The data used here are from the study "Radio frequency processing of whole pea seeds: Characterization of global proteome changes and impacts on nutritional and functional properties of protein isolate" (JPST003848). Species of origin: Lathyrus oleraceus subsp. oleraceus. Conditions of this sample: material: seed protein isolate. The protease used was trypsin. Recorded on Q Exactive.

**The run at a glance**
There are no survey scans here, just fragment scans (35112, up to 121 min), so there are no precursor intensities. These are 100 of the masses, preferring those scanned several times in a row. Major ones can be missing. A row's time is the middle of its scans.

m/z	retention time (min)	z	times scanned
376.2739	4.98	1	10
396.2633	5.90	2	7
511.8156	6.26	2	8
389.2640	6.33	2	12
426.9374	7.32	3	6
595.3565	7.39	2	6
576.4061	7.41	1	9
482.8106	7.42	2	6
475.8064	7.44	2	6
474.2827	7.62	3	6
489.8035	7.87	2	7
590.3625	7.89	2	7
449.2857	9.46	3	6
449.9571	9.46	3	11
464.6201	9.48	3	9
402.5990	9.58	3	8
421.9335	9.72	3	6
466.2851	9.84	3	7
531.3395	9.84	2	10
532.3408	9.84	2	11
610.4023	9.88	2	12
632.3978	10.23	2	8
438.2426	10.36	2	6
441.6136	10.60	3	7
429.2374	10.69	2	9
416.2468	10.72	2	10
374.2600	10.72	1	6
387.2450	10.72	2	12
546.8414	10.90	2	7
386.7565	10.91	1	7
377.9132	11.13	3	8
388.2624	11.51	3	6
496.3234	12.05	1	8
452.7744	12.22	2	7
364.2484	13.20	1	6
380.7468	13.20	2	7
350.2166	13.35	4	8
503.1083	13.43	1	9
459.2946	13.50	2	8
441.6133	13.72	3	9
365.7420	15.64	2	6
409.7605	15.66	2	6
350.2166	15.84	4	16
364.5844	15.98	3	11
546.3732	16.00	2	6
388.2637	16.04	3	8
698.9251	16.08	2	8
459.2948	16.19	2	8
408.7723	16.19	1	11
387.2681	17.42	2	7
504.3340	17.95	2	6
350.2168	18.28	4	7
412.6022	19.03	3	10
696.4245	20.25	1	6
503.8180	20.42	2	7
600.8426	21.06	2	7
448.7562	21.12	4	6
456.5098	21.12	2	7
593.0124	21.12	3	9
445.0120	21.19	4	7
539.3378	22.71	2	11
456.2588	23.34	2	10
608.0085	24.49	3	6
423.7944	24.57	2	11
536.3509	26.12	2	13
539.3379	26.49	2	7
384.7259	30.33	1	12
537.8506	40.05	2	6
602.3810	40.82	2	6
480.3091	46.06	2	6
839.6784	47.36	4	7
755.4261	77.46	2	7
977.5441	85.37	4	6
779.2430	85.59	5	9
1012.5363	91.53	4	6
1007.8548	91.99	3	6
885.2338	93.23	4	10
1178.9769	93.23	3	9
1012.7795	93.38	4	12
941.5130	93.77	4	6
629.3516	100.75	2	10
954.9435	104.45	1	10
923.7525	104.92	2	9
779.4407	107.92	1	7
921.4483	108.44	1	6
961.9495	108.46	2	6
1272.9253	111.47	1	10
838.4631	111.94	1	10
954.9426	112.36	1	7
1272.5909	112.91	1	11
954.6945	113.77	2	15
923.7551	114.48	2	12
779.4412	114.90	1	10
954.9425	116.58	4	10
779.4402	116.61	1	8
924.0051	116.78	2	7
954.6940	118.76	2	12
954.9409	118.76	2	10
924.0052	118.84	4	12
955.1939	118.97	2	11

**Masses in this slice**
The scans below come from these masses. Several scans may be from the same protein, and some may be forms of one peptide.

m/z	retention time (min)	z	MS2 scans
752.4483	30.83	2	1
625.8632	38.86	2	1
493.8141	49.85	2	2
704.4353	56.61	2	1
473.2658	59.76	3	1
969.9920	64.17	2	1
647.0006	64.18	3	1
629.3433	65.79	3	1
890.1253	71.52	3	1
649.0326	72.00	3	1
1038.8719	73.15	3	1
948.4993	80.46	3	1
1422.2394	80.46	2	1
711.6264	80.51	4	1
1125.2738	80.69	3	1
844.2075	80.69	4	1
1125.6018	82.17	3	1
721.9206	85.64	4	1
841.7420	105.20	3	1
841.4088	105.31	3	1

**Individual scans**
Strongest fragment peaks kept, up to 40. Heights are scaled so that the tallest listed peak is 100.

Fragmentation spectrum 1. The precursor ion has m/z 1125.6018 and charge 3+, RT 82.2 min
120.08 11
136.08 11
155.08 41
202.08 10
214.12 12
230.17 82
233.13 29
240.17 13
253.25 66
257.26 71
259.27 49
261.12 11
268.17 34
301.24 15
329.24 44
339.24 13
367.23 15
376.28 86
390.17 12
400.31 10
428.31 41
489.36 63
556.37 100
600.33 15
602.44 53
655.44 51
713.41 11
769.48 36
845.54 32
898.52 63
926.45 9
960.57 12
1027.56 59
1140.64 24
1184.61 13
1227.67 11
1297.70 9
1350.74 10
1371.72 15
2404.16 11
Candidate sequences:
1. (tmt)-VVQVNEELSGSPGLVNSSPYEN(deam)GWIIK(tmt) (prob. 0.85)
Marked peaks:
120.08 11 unknown
136.08 11 imm. Y
155.08 41 int(PG)
202.08 10 int(NS)
214.12 12 int(VN)
230.17 82 intact tag
233.13 29 int(PY-CO)
240.17 13 unknown
253.25 66 unknown
257.26 71 unknown
259.27 49 unknown
261.12 11 int(PY)
268.17 34 int(PGL)
301.24 15 a1
329.24 44 b1
339.24 13 unknown
367.23 15 int(PGLV)
376.28 86 y1
390.17 12 int(PYE)
400.31 10 a2
428.31 41 b2
489.36 63 y2
556.37 100 b3
600.33 15 unknown
602.44 53 y3
655.44 51 b4
713.41 11 unknown
769.48 36 b5
845.54 32 y5
898.52 63 b6
926.45 9 unknown
960.57 12 y6
1027.56 59 b7
1140.64 24 b8
1184.61 13 unknown
1227.67 11 b9
1297.70 9 unknown
1350.74 10 unknown
1371.72 15 b11
2404.16 11 unknown

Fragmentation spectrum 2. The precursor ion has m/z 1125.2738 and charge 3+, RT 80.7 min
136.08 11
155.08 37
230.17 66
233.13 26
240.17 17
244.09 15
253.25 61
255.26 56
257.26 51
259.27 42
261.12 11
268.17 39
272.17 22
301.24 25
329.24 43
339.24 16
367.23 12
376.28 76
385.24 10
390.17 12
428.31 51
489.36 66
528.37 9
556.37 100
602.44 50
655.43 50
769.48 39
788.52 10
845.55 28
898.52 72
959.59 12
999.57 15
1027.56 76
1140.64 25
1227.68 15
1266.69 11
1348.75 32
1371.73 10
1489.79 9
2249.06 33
Compared with scan 1, this peptide measures about 0.98 Da lighter. Recurring here: that scan's b7, b8, b9, b11, y1, y2, y3 and y5. Moved by the same mass: scan 1's y6 to 959.59.
Candidate sequences:
1. (tmt)-VVQVNEELSGSPGLVNSSPYENGWIIK(tmt) (prob. 0.99)
Marked peaks:
136.08 11 imm. Y
155.08 37 int(PG)
230.17 66 intact tag
233.13 26 int(PY-CO)
240.17 17 unknown
244.09 15 int(NE)
253.25 61 unknown
255.26 56 unknown
257.26 51 unknown
259.27 42 unknown
261.12 11 int(PY)
268.17 39 int(PGL)
272.17 22 unknown
301.24 25 a1
329.24 43 b1
339.24 16 unknown
367.23 12 int(PGLV)
376.28 76 y1
385.24 10 unknown
390.17 12 int(PYE)
428.31 51 b2
489.36 66 y2
528.37 9 a3
556.37 100 b3
602.44 50 y3
655.43 50 b4
769.48 39 b5
788.52 10 y4
845.55 28 y5
898.52 72 b6
959.59 12 y6
999.57 15 a7
1027.56 76 b7
1140.64 25 b8
1227.68 15 b9
1266.69 11 b10-H2O
1348.75 32 y9
1371.73 10 b11
1489.79 9 unknown
2249.06 33 unknown

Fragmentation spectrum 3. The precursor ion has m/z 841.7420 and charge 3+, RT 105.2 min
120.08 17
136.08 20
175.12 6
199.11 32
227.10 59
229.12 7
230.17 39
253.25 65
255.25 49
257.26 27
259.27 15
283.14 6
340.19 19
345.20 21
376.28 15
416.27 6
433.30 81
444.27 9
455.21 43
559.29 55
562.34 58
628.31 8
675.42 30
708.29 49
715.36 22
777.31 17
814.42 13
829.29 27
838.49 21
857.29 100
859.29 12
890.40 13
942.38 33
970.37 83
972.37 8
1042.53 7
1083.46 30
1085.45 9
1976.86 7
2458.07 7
Candidate sequences:
1. [+229.1629]-DVDC[+45.9877]C[+45.9877]LIPELDFYLEGK[+229.1629] picked at isotope +1 (prob. 0.90)
Marked peaks:
120.08 17 imm. F
136.08 20 imm. Y
175.12 6 unknown
199.11 32 int(PE-CO)
227.10 59 int(PE)
229.12 7 int(LD)
230.17 39 intact tag
253.25 65 unknown
255.25 49 unknown
257.26 27 unknown
259.27 15 unknown
283.14 6 unknown
340.19 19 int(IPE)
345.20 21 b1
376.28 15 y1
416.27 6 a2
433.30 81 y2
444.27 9 b2
455.21 43 int(PELD)
559.29 55 b3
562.34 58 y3
628.31 8 unknown
675.42 30 y4
708.29 49 b4
715.36 22 unknown
777.31 17 unknown
814.42 13 unknown
829.29 27 a5
838.49 21 y5
857.29 100 b5
859.29 12 unknown
890.40 13 unknown
942.38 33 a6
970.37 83 b6
972.37 8 unknown
1042.53 7 unknown
1083.46 30 b7
1085.45 9 unknown
1976.86 7 unknown
2458.07 7 unknown

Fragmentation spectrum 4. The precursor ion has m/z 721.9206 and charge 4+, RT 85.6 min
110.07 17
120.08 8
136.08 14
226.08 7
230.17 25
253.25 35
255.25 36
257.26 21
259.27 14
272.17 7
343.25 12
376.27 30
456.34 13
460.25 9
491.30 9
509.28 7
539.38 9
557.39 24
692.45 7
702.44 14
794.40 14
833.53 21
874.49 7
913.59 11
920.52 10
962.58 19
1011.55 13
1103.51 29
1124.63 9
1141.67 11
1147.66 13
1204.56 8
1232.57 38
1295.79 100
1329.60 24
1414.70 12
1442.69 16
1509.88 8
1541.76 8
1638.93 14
Candidate sequences:
1. (tmt)-LITYLENAVEVDPERPVLIDK(tmt) (prob. 0.99)
Marked peaks:
110.07 17 unknown
120.08 8 unknown
136.08 14 imm. Y
226.08 7 unknown
230.17 25 intact tag
253.25 35 unknown
255.25 36 unknown
257.26 21 unknown
259.27 14 unknown
272.17 7 unknown
343.25 12 b1
376.27 30 y1
456.34 13 b2
460.25 9 unknown
491.30 9 y2
509.28 7 unknown
539.38 9 b3-H2O
557.39 24 b3
692.45 7 unknown
702.44 14 b4-H2O
794.40 14 unknown
833.53 21 b5
874.49 7 unknown
913.59 11 y6
920.52 10 unknown
962.58 19 b6
1011.55 13 unknown
1103.51 29 unknown
1124.63 9 unknown
1141.67 11 unknown
1147.66 13 b8
1204.56 8 unknown
1232.57 38 unknown
1295.79 100 y9
1329.60 24 unknown
1414.70 12 unknown
1442.69 16 unknown
1509.88 8 y11
1541.76 8 unknown
1638.93 14 y12

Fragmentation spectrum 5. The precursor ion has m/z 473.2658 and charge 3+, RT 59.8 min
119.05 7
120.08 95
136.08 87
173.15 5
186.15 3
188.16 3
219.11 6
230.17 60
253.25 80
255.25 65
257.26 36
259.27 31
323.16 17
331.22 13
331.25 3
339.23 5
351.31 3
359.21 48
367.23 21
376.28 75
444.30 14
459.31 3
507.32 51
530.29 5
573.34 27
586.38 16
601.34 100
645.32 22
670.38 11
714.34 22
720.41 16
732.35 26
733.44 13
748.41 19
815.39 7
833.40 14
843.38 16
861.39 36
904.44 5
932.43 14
Candidate sequences:
1. (tmt)-ELEFYMK(tmt) (prob. 0.95)
Marked peaks:
119.05 7 unknown
120.08 95 imm. F
136.08 87 imm. Y
173.15 5 unknown
186.15 3 unknown
188.16 3 unknown
219.11 6 unknown
230.17 60 intact tag
253.25 80 unknown
255.25 65 unknown
257.26 36 unknown
259.27 31 unknown
323.16 17 unknown
331.22 13 a1
331.25 3 unknown
339.23 5 unknown
351.31 3 unknown
359.21 48 b1
367.23 21 unknown
376.28 75 y1
444.30 14 a2
459.31 3 unknown
507.32 51 y2
530.29 5 y6²⁺
573.34 27 a3
586.38 16 unknown
601.34 100 b3
645.32 22 unknown
670.38 11 y3
714.34 22 unknown
720.41 16 a4
732.35 26 unknown
733.44 13 unknown
748.41 19 b4
815.39 7 unknown
833.40 14 unknown
843.38 16 unknown
861.39 36 unknown
904.44 5 unknown
932.43 14 unknown

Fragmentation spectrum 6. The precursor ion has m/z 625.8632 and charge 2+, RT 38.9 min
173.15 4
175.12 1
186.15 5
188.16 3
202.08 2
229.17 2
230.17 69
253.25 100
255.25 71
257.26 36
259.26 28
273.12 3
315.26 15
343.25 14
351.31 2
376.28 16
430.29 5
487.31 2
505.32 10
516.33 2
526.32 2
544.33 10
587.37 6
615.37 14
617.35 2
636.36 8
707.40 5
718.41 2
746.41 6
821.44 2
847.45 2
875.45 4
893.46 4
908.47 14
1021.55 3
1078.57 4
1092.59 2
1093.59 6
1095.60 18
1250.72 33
Candidate sequences:
1. (tmt)-ISNAMEK(tmt) (prob. 0.99)
Marked peaks:
173.15 4 unknown
175.12 1 unknown
186.15 5 unknown
188.16 3 unknown
202.08 2 unknown
229.17 2 unknown
230.17 69 intact tag
253.25 100 unknown
255.25 71 unknown
257.26 36 unknown
259.26 28 unknown
273.12 3 int(SNA)
315.26 15 a1
343.25 14 b1
351.31 2 unknown
376.28 16 y1
430.29 5 b2
487.31 2 y2-H2O
505.32 10 y2
516.33 2 a3
526.32 2 b3-H2O
544.33 10 b3
587.37 6 a4
615.37 14 b4
617.35 2 precursor-NH3²⁺
636.36 8 y3
707.40 5 y4
718.41 2 a5
746.41 6 b5
821.44 2 y5
847.45 2 a6
875.45 4 b6
893.46 4 unknown
908.47 14 y6
1021.55 3 unknown
1078.57 4 unknown
1092.59 2 unknown
1093.59 6 unknown
1095.60 18 unknown
1250.72 33 precursor

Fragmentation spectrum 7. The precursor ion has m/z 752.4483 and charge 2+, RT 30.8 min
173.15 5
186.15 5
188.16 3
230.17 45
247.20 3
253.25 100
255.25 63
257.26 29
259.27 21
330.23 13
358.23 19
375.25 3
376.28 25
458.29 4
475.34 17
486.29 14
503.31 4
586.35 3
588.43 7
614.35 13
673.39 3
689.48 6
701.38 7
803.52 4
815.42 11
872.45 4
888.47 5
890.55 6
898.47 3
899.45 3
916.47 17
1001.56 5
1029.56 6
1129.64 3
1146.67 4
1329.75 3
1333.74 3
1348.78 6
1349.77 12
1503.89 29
Candidate sequences:
1. (tmt)-QQQSNTIVK(tmt) (prob. 0.99)
Marked peaks:
173.15 5 unknown
186.15 5 unknown
188.16 3 unknown
230.17 45 intact tag
247.20 3 unknown
253.25 100 unknown
255.25 63 unknown
257.26 29 unknown
259.27 21 unknown
330.23 13 a1
358.23 19 b1
375.25 3 unknown
376.28 25 y1
458.29 4 a2
475.34 17 y2
486.29 14 b2
503.31 4 unknown
586.35 3 a3
588.43 7 y3
614.35 13 b3
673.39 3 a4
689.48 6 y4
701.38 7 b4
803.52 4 y5
815.42 11 b5
872.45 4 unknown
888.47 5 a6
890.55 6 y6
898.47 3 b6-H2O
899.45 3 b6-NH3
916.47 17 b6
1001.56 5 a7
1029.56 6 b7
1129.64 3 y8-NH3
1146.67 4 y8
1329.75 3 unknown
1333.74 3 unknown
1348.78 6 unknown
1349.77 12 unknown
1503.89 29 precursor

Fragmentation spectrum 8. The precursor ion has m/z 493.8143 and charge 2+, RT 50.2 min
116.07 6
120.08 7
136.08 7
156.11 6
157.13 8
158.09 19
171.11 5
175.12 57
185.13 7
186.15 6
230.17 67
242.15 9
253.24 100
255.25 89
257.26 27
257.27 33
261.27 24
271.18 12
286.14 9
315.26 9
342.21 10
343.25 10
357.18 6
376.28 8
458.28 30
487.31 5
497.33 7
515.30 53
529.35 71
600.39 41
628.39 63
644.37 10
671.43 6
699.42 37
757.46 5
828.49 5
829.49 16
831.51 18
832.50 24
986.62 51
Candidate sequences:
1. (tmt)-IDGLALR (prob. 0.98)
Marked peaks:
116.07 6 unknown
120.08 7 unknown
136.08 7 unknown
156.11 6 unknown
157.13 8 unknown
158.09 19 y1-NH3
171.11 5 unknown
175.12 57 y1
185.13 7 unknown
186.15 6 unknown
230.17 67 intact tag
242.15 9 int(GLA)
253.24 100 unknown
255.25 89 unknown
257.26 27 unknown
257.27 33 unknown
261.27 24 unknown
271.18 12 y2-NH3
286.14 9 int(DGL)
315.26 9 a1
342.21 10 y3-NH3
343.25 10 b1
357.18 6 int(DGLA)
376.28 8 unknown
458.28 30 b2
487.31 5 a3
497.33 7 unknown
515.30 53 b3
529.35 71 y5
600.39 41 a4
628.39 63 b4
644.37 10 y6
671.43 6 a5
699.42 37 b5
757.46 5 unknown
828.49 5 unknown
829.49 16 unknown
831.51 18 unknown
832.50 24 unknown
986.62 51 precursor

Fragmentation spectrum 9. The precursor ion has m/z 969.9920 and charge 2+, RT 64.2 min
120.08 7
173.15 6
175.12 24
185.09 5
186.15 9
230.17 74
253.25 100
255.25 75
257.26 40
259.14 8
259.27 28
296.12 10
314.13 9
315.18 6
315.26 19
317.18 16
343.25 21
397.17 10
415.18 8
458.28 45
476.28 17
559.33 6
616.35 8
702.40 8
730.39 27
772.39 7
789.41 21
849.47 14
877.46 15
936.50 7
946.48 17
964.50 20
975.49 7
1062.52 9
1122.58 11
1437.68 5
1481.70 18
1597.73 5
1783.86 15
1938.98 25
Candidate sequences:
1. (tmt)-LDTGNFSWPSETVTR (prob. 0.99)
Marked peaks:
120.08 7 imm. F
173.15 6 unknown
175.12 24 y1
185.09 5 unknown
186.15 9 unknown
230.17 74 intact tag
253.25 100 unknown
255.25 75 unknown
257.26 40 unknown
259.14 8 y2-NH3
259.27 28 unknown
296.12 10 int(PSE-H2O)
314.13 9 int(PSE)
315.18 6 unknown
315.26 19 a1
317.18 16 unknown
343.25 21 b1
397.17 10 unknown
415.18 8 int(PSET)
458.28 45 b2
476.28 17 y4
559.33 6 b3
616.35 8 b4
702.40 8 a5
730.39 27 b5
772.39 7 y7-NH3
789.41 21 y7
849.47 14 a6
877.46 15 b6
936.50 7 a7
946.48 17 b7-H2O
964.50 20 b7
975.49 7 y8
1062.52 9 y9
1122.58 11 unknown
1437.68 5 unknown
1481.70 18 y13
1597.73 5 unknown
1783.86 15 unknown
1938.98 25 precursor

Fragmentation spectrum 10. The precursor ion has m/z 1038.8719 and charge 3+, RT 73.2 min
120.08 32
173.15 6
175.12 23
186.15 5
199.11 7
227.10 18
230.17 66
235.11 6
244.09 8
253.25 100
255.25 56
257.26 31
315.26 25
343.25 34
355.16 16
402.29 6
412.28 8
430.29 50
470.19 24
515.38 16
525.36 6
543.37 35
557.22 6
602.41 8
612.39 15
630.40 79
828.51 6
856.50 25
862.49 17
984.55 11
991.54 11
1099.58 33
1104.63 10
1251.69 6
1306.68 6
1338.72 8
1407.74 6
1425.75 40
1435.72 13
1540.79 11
Candidate sequences:
1. (tmt)-ISISPEQDFTNIDSSFIENTK(tmt)DR (prob. 0.99)
Marked peaks:
120.08 32 imm. F
173.15 6 unknown
175.12 23 y1
186.15 5 unknown
199.11 7 int(PE-CO)
227.10 18 int(PE)
230.17 66 intact tag
235.11 6 int(SF)
244.09 8 int(QD)
253.25 100 unknown
255.25 56 unknown
257.26 31 unknown
315.26 25 a1
343.25 34 b1
355.16 16 int(PEQ)
402.29 6 a2
412.28 8 b2-H2O
430.29 50 b2
470.19 24 int(PEQD)
515.38 16 a3
525.36 6 b3-H2O
543.37 35 b3
557.22 6 unknown
602.41 8 a4
612.39 15 b4-H2O
630.40 79 b4
828.51 6 a6
856.50 25 b6
862.49 17 y5
984.55 11 b7
991.54 11 y6
1099.58 33 b8
1104.63 10 y7
1251.69 6 y8
1306.68 6 unknown
1338.72 8 y9
1407.74 6 y10-H2O
1425.75 40 y10
1435.72 13 unknown
1540.79 11 y11

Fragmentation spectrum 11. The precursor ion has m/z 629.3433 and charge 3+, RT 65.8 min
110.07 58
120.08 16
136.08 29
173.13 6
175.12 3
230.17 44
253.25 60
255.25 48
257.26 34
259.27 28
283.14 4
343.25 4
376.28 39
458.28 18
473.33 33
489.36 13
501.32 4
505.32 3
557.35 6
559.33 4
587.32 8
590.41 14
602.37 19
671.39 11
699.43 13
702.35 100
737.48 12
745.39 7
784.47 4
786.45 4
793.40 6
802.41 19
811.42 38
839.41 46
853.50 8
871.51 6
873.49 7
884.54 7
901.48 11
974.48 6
Candidate sequences:
1. (tmt)-LDEDHYFFTLK(tmt) (prob. 0.99)
Marked peaks:
110.07 58 imm. H
120.08 16 imm. F
136.08 29 imm. Y
173.13 6 unknown
175.12 3 unknown
230.17 44 intact tag
253.25 60 unknown
255.25 48 unknown
257.26 34 unknown
259.27 28 unknown
283.14 4 unknown
343.25 4 b1
376.28 39 y1
458.28 18 b2
473.33 33 unknown
489.36 13 y2
501.32 4 unknown
505.32 3 unknown
557.35 6 unknown
559.33 4 a3
587.32 8 b3
590.41 14 y3
602.37 19 unknown
671.39 11 unknown
699.43 13 unknown
702.35 100 b4
737.48 12 y4
745.39 7 unknown
784.47 4 unknown
786.45 4 unknown
793.40 6 unknown
802.41 19 unknown
811.42 38 a5
839.41 46 b5
853.50 8 unknown
871.51 6 unknown
873.49 7 unknown
884.54 7 y5
901.48 11 unknown
974.48 6 unknown

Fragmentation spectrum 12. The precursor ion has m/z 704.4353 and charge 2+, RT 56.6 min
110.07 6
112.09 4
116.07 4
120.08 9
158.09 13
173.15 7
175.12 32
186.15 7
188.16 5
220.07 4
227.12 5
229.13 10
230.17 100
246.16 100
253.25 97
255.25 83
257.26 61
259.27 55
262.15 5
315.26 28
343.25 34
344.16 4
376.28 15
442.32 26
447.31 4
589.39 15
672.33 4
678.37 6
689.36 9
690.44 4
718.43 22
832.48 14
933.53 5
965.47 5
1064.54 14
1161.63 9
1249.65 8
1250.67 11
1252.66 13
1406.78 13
Candidate sequences:
1. (tmt)-YGVELIGAK(tmt) (prob. 0.75)
2. (tmt)-LVTFGK(tmt)ER (prob. 0.10)
The fragments do not clearly separate these candidates.
Marked peaks (first sequence):
110.07 6 unknown
112.09 4 unknown
116.07 4 unknown
120.08 9 unknown
158.09 13 unknown
173.15 7 unknown
175.12 32 unknown
186.15 7 unknown
188.16 5 unknown
220.07 4 unknown
227.12 5 unknown
229.13 10 unknown
230.17 100 intact tag
246.16 100 unknown
253.25 97 unknown
255.25 83 unknown
257.26 61 unknown
259.27 55 unknown
262.15 5 unknown
315.26 28 unknown
343.25 34 unknown
344.16 4 unknown
376.28 15 y1
442.32 26 unknown
447.31 4 y2
589.39 15 unknown
672.33 4 unknown
678.37 6 b4
689.36 9 unknown
690.44 4 unknown
718.43 22 unknown
832.48 14 unknown
933.53 5 unknown
965.47 5 unknown
1064.54 14 unknown
1161.63 9 unknown
1249.65 8 unknown
1250.67 11 unknown
1252.66 13 unknown
1406.78 13 unknown
Looks chimeric with: (tmt)-IVFENTLDAR, 2+, precursor 703.90. Ions: 175.12 [y1] | 246.16 [y2] | 442.32 [b2] | 589.39 [b3] | 689.36 [y6] | 718.43 [b4] | 832.48 [b5] | 933.53 [b6] | 965.47 [y8] | 1064.54 [y9] | 1161.63 [b8]

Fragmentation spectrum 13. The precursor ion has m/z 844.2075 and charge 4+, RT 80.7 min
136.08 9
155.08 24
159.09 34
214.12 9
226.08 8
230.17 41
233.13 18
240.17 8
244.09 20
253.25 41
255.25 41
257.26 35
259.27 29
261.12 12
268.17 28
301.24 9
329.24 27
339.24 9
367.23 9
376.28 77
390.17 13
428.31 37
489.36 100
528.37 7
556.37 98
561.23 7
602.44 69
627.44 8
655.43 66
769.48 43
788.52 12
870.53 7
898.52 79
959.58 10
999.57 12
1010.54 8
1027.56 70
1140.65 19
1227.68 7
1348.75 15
The same neutral mass as scan 2, in a different charge state and at about the same time. The peaks in common include that scan's b8, b9, y1, y2, y3, y4, y6 and y9.
Candidate sequences:
1. (tmt)-VVQVNEELSGSPGLVNSSPYENGWIIK(tmt) (prob. 0.99)
Marked peaks:
136.08 9 imm. Y
155.08 24 int(PG)
159.09 34 imm. W
214.12 9 int(VN)
226.08 8 int(NE-H2O)
230.17 41 intact tag
233.13 18 int(PY-CO)
240.17 8 unknown
244.09 20 int(NE)
253.25 41 unknown
255.25 41 unknown
257.26 35 unknown
259.27 29 unknown
261.12 12 int(PY)
268.17 28 int(PGL)
301.24 9 a1
329.24 27 b1
339.24 9 unknown
367.23 9 int(PGLV)
376.28 77 y1
390.17 13 int(PYE)
428.31 37 b2
489.36 100 y2
528.37 7 a3
556.37 98 b3
561.23 7 int(PYENG)
602.44 69 y3
627.44 8 a4
655.43 66 b4
769.48 43 b5
788.52 12 y4
870.53 7 a6
898.52 79 b6
959.58 10 y6
999.57 12 a7
1010.54 8 b7-NH3
1027.56 70 b7
1140.65 19 b8
1227.68 7 b9
1348.75 15 y9

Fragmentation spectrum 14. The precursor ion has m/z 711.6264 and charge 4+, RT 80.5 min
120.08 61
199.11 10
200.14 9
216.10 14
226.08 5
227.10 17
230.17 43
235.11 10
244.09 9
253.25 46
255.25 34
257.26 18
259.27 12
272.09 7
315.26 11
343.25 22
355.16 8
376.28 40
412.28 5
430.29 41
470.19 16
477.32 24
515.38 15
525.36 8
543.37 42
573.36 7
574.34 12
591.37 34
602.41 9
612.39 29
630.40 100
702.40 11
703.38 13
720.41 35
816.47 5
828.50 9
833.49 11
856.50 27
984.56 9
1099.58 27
Against scan 10, this peptide measures about 271.12 Da lighter. Shared peaks include scan 10's b1, b2, b3, b4, b6, b7 and b8. Moved by the same mass: scan 10's y5 to 591.37 (y3 here), y6 to 720.41 (y4 here).
Candidate sequences:
1. (tmt)-ISISPEQDFTNIDSSFIENTK(tmt) (prob. 0.99)
Marked peaks:
120.08 61 imm. F
199.11 10 int(PE-CO)
200.14 9 unknown
216.10 14 int(TN)
226.08 5 unknown
227.10 17 int(PE)
230.17 43 intact tag
235.11 10 int(SF)
244.09 9 int(QD)
253.25 46 unknown
255.25 34 unknown
257.26 18 unknown
259.27 12 unknown
272.09 7 unknown
315.26 11 a1
343.25 22 b1
355.16 8 int(PEQ)
376.28 40 y1
412.28 5 b2-H2O
430.29 41 b2
470.19 16 int(PEQD)
477.32 24 y2
515.38 15 a3
525.36 8 b3-H2O
543.37 42 b3
573.36 7 y3-H2O
574.34 12 y3-NH3
591.37 34 y3
602.41 9 a4
612.39 29 b4-H2O
630.40 100 b4
702.40 11 y4-H2O
703.38 13 y4-NH3
720.41 35 y4
816.47 5 y5-NH3
828.50 9 a6
833.49 11 y5
856.50 27 b6
984.56 9 b7
1099.58 27 b8

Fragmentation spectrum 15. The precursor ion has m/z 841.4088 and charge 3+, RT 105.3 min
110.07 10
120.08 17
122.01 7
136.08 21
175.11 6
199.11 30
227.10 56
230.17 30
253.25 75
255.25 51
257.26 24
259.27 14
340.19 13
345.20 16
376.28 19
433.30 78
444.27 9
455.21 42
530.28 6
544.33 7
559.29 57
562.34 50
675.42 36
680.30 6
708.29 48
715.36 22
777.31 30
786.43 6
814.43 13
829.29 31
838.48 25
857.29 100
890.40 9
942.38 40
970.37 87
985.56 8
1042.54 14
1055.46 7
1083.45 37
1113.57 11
Candidate sequences:
1. [+229.1629]-DVDC[+45.9877]C[+45.9877]LIPELDFYLEGK[+229.1629] (prob. 0.90)
Marked peaks:
110.07 10 unknown
120.08 17 imm. F
122.01 7 unknown
136.08 21 imm. Y
175.11 6 unknown
199.11 30 int(PE-CO)
227.10 56 int(PE)
230.17 30 intact tag
253.25 75 unknown
255.25 51 unknown
257.26 24 unknown
259.27 14 unknown
340.19 13 int(IPE)
345.20 16 b1
376.28 19 y1
433.30 78 y2
444.27 9 b2
455.21 42 int(PELD)
530.28 6 unknown
544.33 7 y3-H2O
559.29 57 b3
562.34 50 y3
675.42 36 y4
680.30 6 a4
708.29 48 b4
715.36 22 unknown
777.31 30 unknown
786.43 6 unknown
814.43 13 unknown
829.29 31 a5
838.48 25 y5
857.29 100 b5
890.40 9 unknown
942.38 40 a6
970.37 87 b6
985.56 8 y6
1042.54 14 unknown
1055.46 7 a7
1083.45 37 b7
1113.57 11 unknown

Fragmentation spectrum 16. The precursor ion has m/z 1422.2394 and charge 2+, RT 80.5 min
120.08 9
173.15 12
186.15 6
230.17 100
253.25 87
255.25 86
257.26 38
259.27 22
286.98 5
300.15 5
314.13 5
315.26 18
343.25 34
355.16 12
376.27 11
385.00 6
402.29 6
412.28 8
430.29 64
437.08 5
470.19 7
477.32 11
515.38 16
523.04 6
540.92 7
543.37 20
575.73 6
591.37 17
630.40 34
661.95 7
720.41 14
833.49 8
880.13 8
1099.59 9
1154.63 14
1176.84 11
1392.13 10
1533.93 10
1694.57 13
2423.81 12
Same neutral mass as scan 14, in a different charge state and at about the same time. Recurring here: that scan's b2, b3, b4, y1, y2, y3, y4 and y5.
Candidate sequences:
1. (tmt)-ISISPEQDFTNIDSSFIENTK(tmt) (prob. 0.99)
Marked peaks:
120.08 9 imm. F
173.15 12 unknown
186.15 6 unknown
230.17 100 intact tag
253.25 87 unknown
255.25 86 unknown
257.26 38 unknown
259.27 22 unknown
286.98 5 unknown
300.15 5 unknown
314.13 5 int(SPE)
315.26 18 a1
343.25 34 b1
355.16 12 int(PEQ)
376.27 11 y1
385.00 6 unknown
402.29 6 a2
412.28 8 b2-H2O
430.29 64 b2
437.08 5 unknown
470.19 7 int(PEQD)
477.32 11 y2
515.38 16 a3
523.04 6 unknown
540.92 7 unknown
543.37 20 b3
575.73 6 unknown
591.37 17 y3
630.40 34 b4
661.95 7 unknown
720.41 14 y4
833.49 8 y5
880.13 8 unknown
1099.59 9 unknown
1154.63 14 y8
1176.84 11 unknown
1392.13 10 unknown
1533.93 10 unknown
1694.57 13 unknown
2423.81 12 unknown

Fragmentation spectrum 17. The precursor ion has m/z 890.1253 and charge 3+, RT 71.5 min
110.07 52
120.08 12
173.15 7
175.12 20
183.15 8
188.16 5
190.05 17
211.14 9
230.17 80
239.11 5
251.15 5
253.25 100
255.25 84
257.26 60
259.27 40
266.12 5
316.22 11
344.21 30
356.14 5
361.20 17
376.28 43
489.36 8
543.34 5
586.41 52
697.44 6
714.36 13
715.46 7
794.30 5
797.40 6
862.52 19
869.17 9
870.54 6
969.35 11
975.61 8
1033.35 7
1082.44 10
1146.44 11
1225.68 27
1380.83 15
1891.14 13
Candidate sequences:
1. (ac)-M(ox)DDSSSSHQLPIVTHLFEPIK(tmt) (prob. 0.90)
Marked peaks:
110.07 52 imm. H
120.08 12 imm. F
173.15 7 unknown
175.12 20 unknown
183.15 8 unknown
188.16 5 unknown
190.05 17 b1
211.14 9 unknown
230.17 80 intact tag
239.11 5 unknown
251.15 5 unknown
253.25 100 unknown
255.25 84 unknown
257.26 60 unknown
259.27 40 unknown
266.12 5 unknown
316.22 11 unknown
344.21 30 unknown
356.14 5 unknown
361.20 17 unknown
376.28 43 y1
489.36 8 y2
543.34 5 unknown
586.41 52 y3
697.44 6 y4-H2O
714.36 13 unknown
715.46 7 y4
794.30 5 unknown
797.40 6 unknown
862.52 19 y5
869.17 9 unknown
870.54 6 unknown
969.35 11 b9-CH4SO
975.61 8 y6
1033.35 7 b9
1082.44 10 b10-CH4SO
1146.44 11 b10
1225.68 27 unknown
1380.83 15 unknown
1891.14 13 unknown

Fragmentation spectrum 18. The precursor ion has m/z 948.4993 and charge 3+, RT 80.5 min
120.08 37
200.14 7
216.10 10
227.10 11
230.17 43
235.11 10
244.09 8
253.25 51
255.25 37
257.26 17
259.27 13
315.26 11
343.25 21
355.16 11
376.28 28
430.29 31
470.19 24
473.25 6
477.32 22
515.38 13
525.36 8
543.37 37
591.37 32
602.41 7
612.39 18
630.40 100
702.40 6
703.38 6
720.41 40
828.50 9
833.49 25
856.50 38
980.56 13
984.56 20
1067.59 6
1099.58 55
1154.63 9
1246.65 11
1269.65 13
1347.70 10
The same neutral mass as scan 14, in a different charge state and at about the same time. Shared peaks include scan 14's b6, b7, b8, y1, y2, y3, y4 and y5.
Candidate sequences:
1. (tmt)-ISISPEQDFTNIDSSFIENTK(tmt) (prob. 0.99)
Marked peaks:
120.08 37 imm. F
200.14 7 unknown
216.10 10 int(TN)
227.10 11 int(PE)
230.17 43 intact tag
235.11 10 int(SF)
244.09 8 int(QD)
253.25 51 unknown
255.25 37 unknown
257.26 17 unknown
259.27 13 unknown
315.26 11 a1
343.25 21 b1
355.16 11 int(PEQ)
376.28 28 y1
430.29 31 b2
470.19 24 int(PEQD)
473.25 6 unknown
477.32 22 y2
515.38 13 a3
525.36 8 b3-H2O
543.37 37 b3
591.37 32 y3
602.41 7 a4
612.39 18 b4-H2O
630.40 100 b4
702.40 6 y4-H2O
703.38 6 y4-NH3
720.41 40 y4
828.50 9 a6
833.49 25 y5
856.50 38 b6
980.56 13 y6
984.56 20 b7
1067.59 6 y7
1099.58 55 b8
1154.63 9 y8
1246.65 11 b9
1269.65 13 y9
1347.70 10 b10

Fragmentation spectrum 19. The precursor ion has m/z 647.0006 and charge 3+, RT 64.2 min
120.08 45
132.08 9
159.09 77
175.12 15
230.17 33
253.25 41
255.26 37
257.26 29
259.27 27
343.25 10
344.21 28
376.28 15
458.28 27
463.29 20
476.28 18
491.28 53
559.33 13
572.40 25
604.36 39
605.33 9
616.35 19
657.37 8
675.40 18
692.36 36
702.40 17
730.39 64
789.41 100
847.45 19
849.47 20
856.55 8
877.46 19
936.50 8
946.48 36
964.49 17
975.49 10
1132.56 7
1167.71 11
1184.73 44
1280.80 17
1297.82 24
The same neutral mass as scan 9, at another charge and at about the same time. The peaks in common include scan 9's b4, b5, b6, b7, y1, y4, y7 and y8.
Candidate sequences:
1. (tmt)-LDTGNFSWPSETVTR (prob. 0.99)
Marked peaks:
120.08 45 imm. F
132.08 9 unknown
159.09 77 imm. W
175.12 15 y1
230.17 33 intact tag
253.25 41 unknown
255.26 37 unknown
257.26 29 unknown
259.27 27 unknown
343.25 10 b1
344.21 28 unknown
376.28 15 unknown
458.28 27 b2
463.29 20 unknown
476.28 18 y4
491.28 53 unknown
559.33 13 b3
572.40 25 unknown
604.36 39 unknown
605.33 9 y5
616.35 19 b4
657.37 8 unknown
675.40 18 unknown
692.36 36 y6
702.40 17 a5
730.39 64 b5
789.41 100 y7
847.45 19 unknown
849.47 20 a6
856.55 8 unknown
877.46 19 b6
936.50 8 a7
946.48 36 b7-H2O
964.49 17 b7
975.49 10 y8
1132.56 7 b8-H2O
1167.71 11 unknown
1184.73 44 unknown
1280.80 17 unknown
1297.82 24 unknown

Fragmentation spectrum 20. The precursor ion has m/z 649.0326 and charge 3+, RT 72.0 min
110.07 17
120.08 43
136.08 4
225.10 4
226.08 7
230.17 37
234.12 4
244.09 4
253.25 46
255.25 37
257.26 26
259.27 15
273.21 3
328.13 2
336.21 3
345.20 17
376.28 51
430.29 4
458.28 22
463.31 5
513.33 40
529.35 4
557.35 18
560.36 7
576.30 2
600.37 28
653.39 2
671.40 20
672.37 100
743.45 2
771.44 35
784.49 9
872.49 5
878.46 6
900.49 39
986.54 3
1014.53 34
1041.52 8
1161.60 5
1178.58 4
Candidate sequences:
1. (tmt)-DLVDVENFLASHK(tmt) (prob. 0.99)
Marked peaks:
110.07 17 imm. H
120.08 43 imm. F
136.08 4 unknown
225.10 4 int(SH)
226.08 7 int(EN-H2O)
230.17 37 intact tag
234.12 4 unknown
244.09 4 int(EN)
253.25 46 unknown
255.25 37 unknown
257.26 26 unknown
259.27 15 unknown
273.21 3 unknown
328.13 2 unknown
336.21 3 y4²⁺
345.20 17 b1
376.28 51 y1
430.29 4 a2
458.28 22 b2
463.31 5 unknown
513.33 40 y2
529.35 4 a3
557.35 18 b3
560.36 7 unknown
576.30 2 unknown
600.37 28 y3
653.39 2 y4-H2O
671.40 20 y4
672.37 100 b4
743.45 2 a5
771.44 35 b5
784.49 9 y5
872.49 5 a6
878.46 6 unknown
900.49 39 b6
986.54 3 a7
1014.53 34 b7
1041.52 8 unknown
1161.60 5 b8
1178.58 4 unknown

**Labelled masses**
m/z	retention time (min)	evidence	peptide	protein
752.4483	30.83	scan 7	(tmt)-QQQSNTIVK(tmt)	TMEM205-like domain-containing protein (A0A9D4ZYX6)
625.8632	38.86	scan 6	(tmt)-ISNAMEK(tmt)	TMEM205-like domain-containing protein (A0A9D4ZYX6)
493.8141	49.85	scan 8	(tmt)-IDGLALR	Carbamoyl phosphate synthase arginine-specific large chain, chloroplastic (A0A9D5AP59)
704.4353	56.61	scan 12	(tmt)-YGVELIGAK(tmt) (uncertain)	Carbamoyl phosphate synthase arginine-specific large chain, chloroplastic (A0A9D5AP59), if the peptide is right
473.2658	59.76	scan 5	(tmt)-ELEFYMK(tmt)	40S ribosomal protein S8 (A0A9D4XLY2)
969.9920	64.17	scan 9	(tmt)-LDTGNFSWPSETVTR	40S ribosomal protein S8 (A0A9D4XLY2)
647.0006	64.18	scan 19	(tmt)-LDTGNFSWPSETVTR	40S ribosomal protein S8 (A0A9D4XLY2)
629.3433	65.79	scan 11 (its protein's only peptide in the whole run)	(tmt)-LDEDHYFFTLK(tmt)	Senescence domain-containing protein (A0A9D4VPY0) (rests on one peptide)
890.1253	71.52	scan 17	(ac)-M(ox)DDSSSSHQLPIVTHLFEPIK(tmt)	PFK
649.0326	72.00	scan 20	(tmt)-DLVDVENFLASHK(tmt)	Carbamoyl phosphate synthase arginine-specific large chain, chloroplastic (A0A9D5AP59)
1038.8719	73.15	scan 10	(tmt)-ISISPEQDFTNIDSSFIENTK(tmt)DR	TMEM205-like domain-containing protein (A0A9D4ZYX6)
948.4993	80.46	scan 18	(tmt)-ISISPEQDFTNIDSSFIENTK(tmt)	TMEM205-like domain-containing protein (A0A9D4ZYX6)
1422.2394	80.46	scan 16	(tmt)-ISISPEQDFTNIDSSFIENTK(tmt)	TMEM205-like domain-containing protein (A0A9D4ZYX6)
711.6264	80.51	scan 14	(tmt)-ISISPEQDFTNIDSSFIENTK(tmt)	TMEM205-like domain-containing protein (A0A9D4ZYX6)
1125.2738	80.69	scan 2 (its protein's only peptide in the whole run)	(tmt)-VVQVNEELSGSPGLVNSSPYENGWIIK(tmt)	Glycine cleavage system H protein (A0A9D4ZVG3) (rests on one peptide)
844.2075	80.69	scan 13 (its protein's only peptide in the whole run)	(tmt)-VVQVNEELSGSPGLVNSSPYENGWIIK(tmt)	Glycine cleavage system H protein (A0A9D4ZVG3) (rests on one peptide)
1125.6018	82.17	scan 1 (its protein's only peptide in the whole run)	(tmt)-VVQVNEELSGSPGLVNSSPYEN(deam)GWIIK(tmt)	Glycine cleavage system H protein (A0A9D4ZVG3) (rests on one peptide)
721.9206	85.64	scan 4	(tmt)-LITYLENAVEVDPERPVLIDK(tmt)	Carbamoyl phosphate synthase arginine-specific large chain, chloroplastic (A0A9D5AP59)
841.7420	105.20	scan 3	[+229.1629]-DVDC[+45.9877]C[+45.9877]LIPELDFYLEGK[+229.1629] picked at isotope +1	PFK
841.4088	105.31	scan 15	[+229.1629]-DVDC[+45.9877]C[+45.9877]LIPELDFYLEGK[+229.1629]	PFK

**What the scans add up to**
- Scans 3, 15 and 17: 2 peptides of ATP-dependent 6-phosphofructokinase (PFK, A0A9D5AMG6). These scans cover residues 1-21 and 277-293 of its 453 residues.
- Scans 4, 8 and 20: 3 peptides of Carbamoyl phosphate synthase arginine-specific large chain, chloroplastic (KIW84_057661, A0A9D5AP59). These scans cover residues 545-557, 823-843 and 1116-1122 of its 1169 residues. Scan 12 may belong here too.
- Scans 5, 9 and 19: 2 peptides of 40S ribosomal protein S8 (KIW84_046117, A0A9D4XLY2). These scans cover residues 61-75 and 199-205 of its 216 residues.
- Scans 6, 7, 10, 14, 16 and 18: 4 peptides of TMEM205-like domain-containing protein (KIW84_074683, A0A9D4ZYX6). These scans cover residues 118-126, 146-168 and 219-225 of its 539 residues.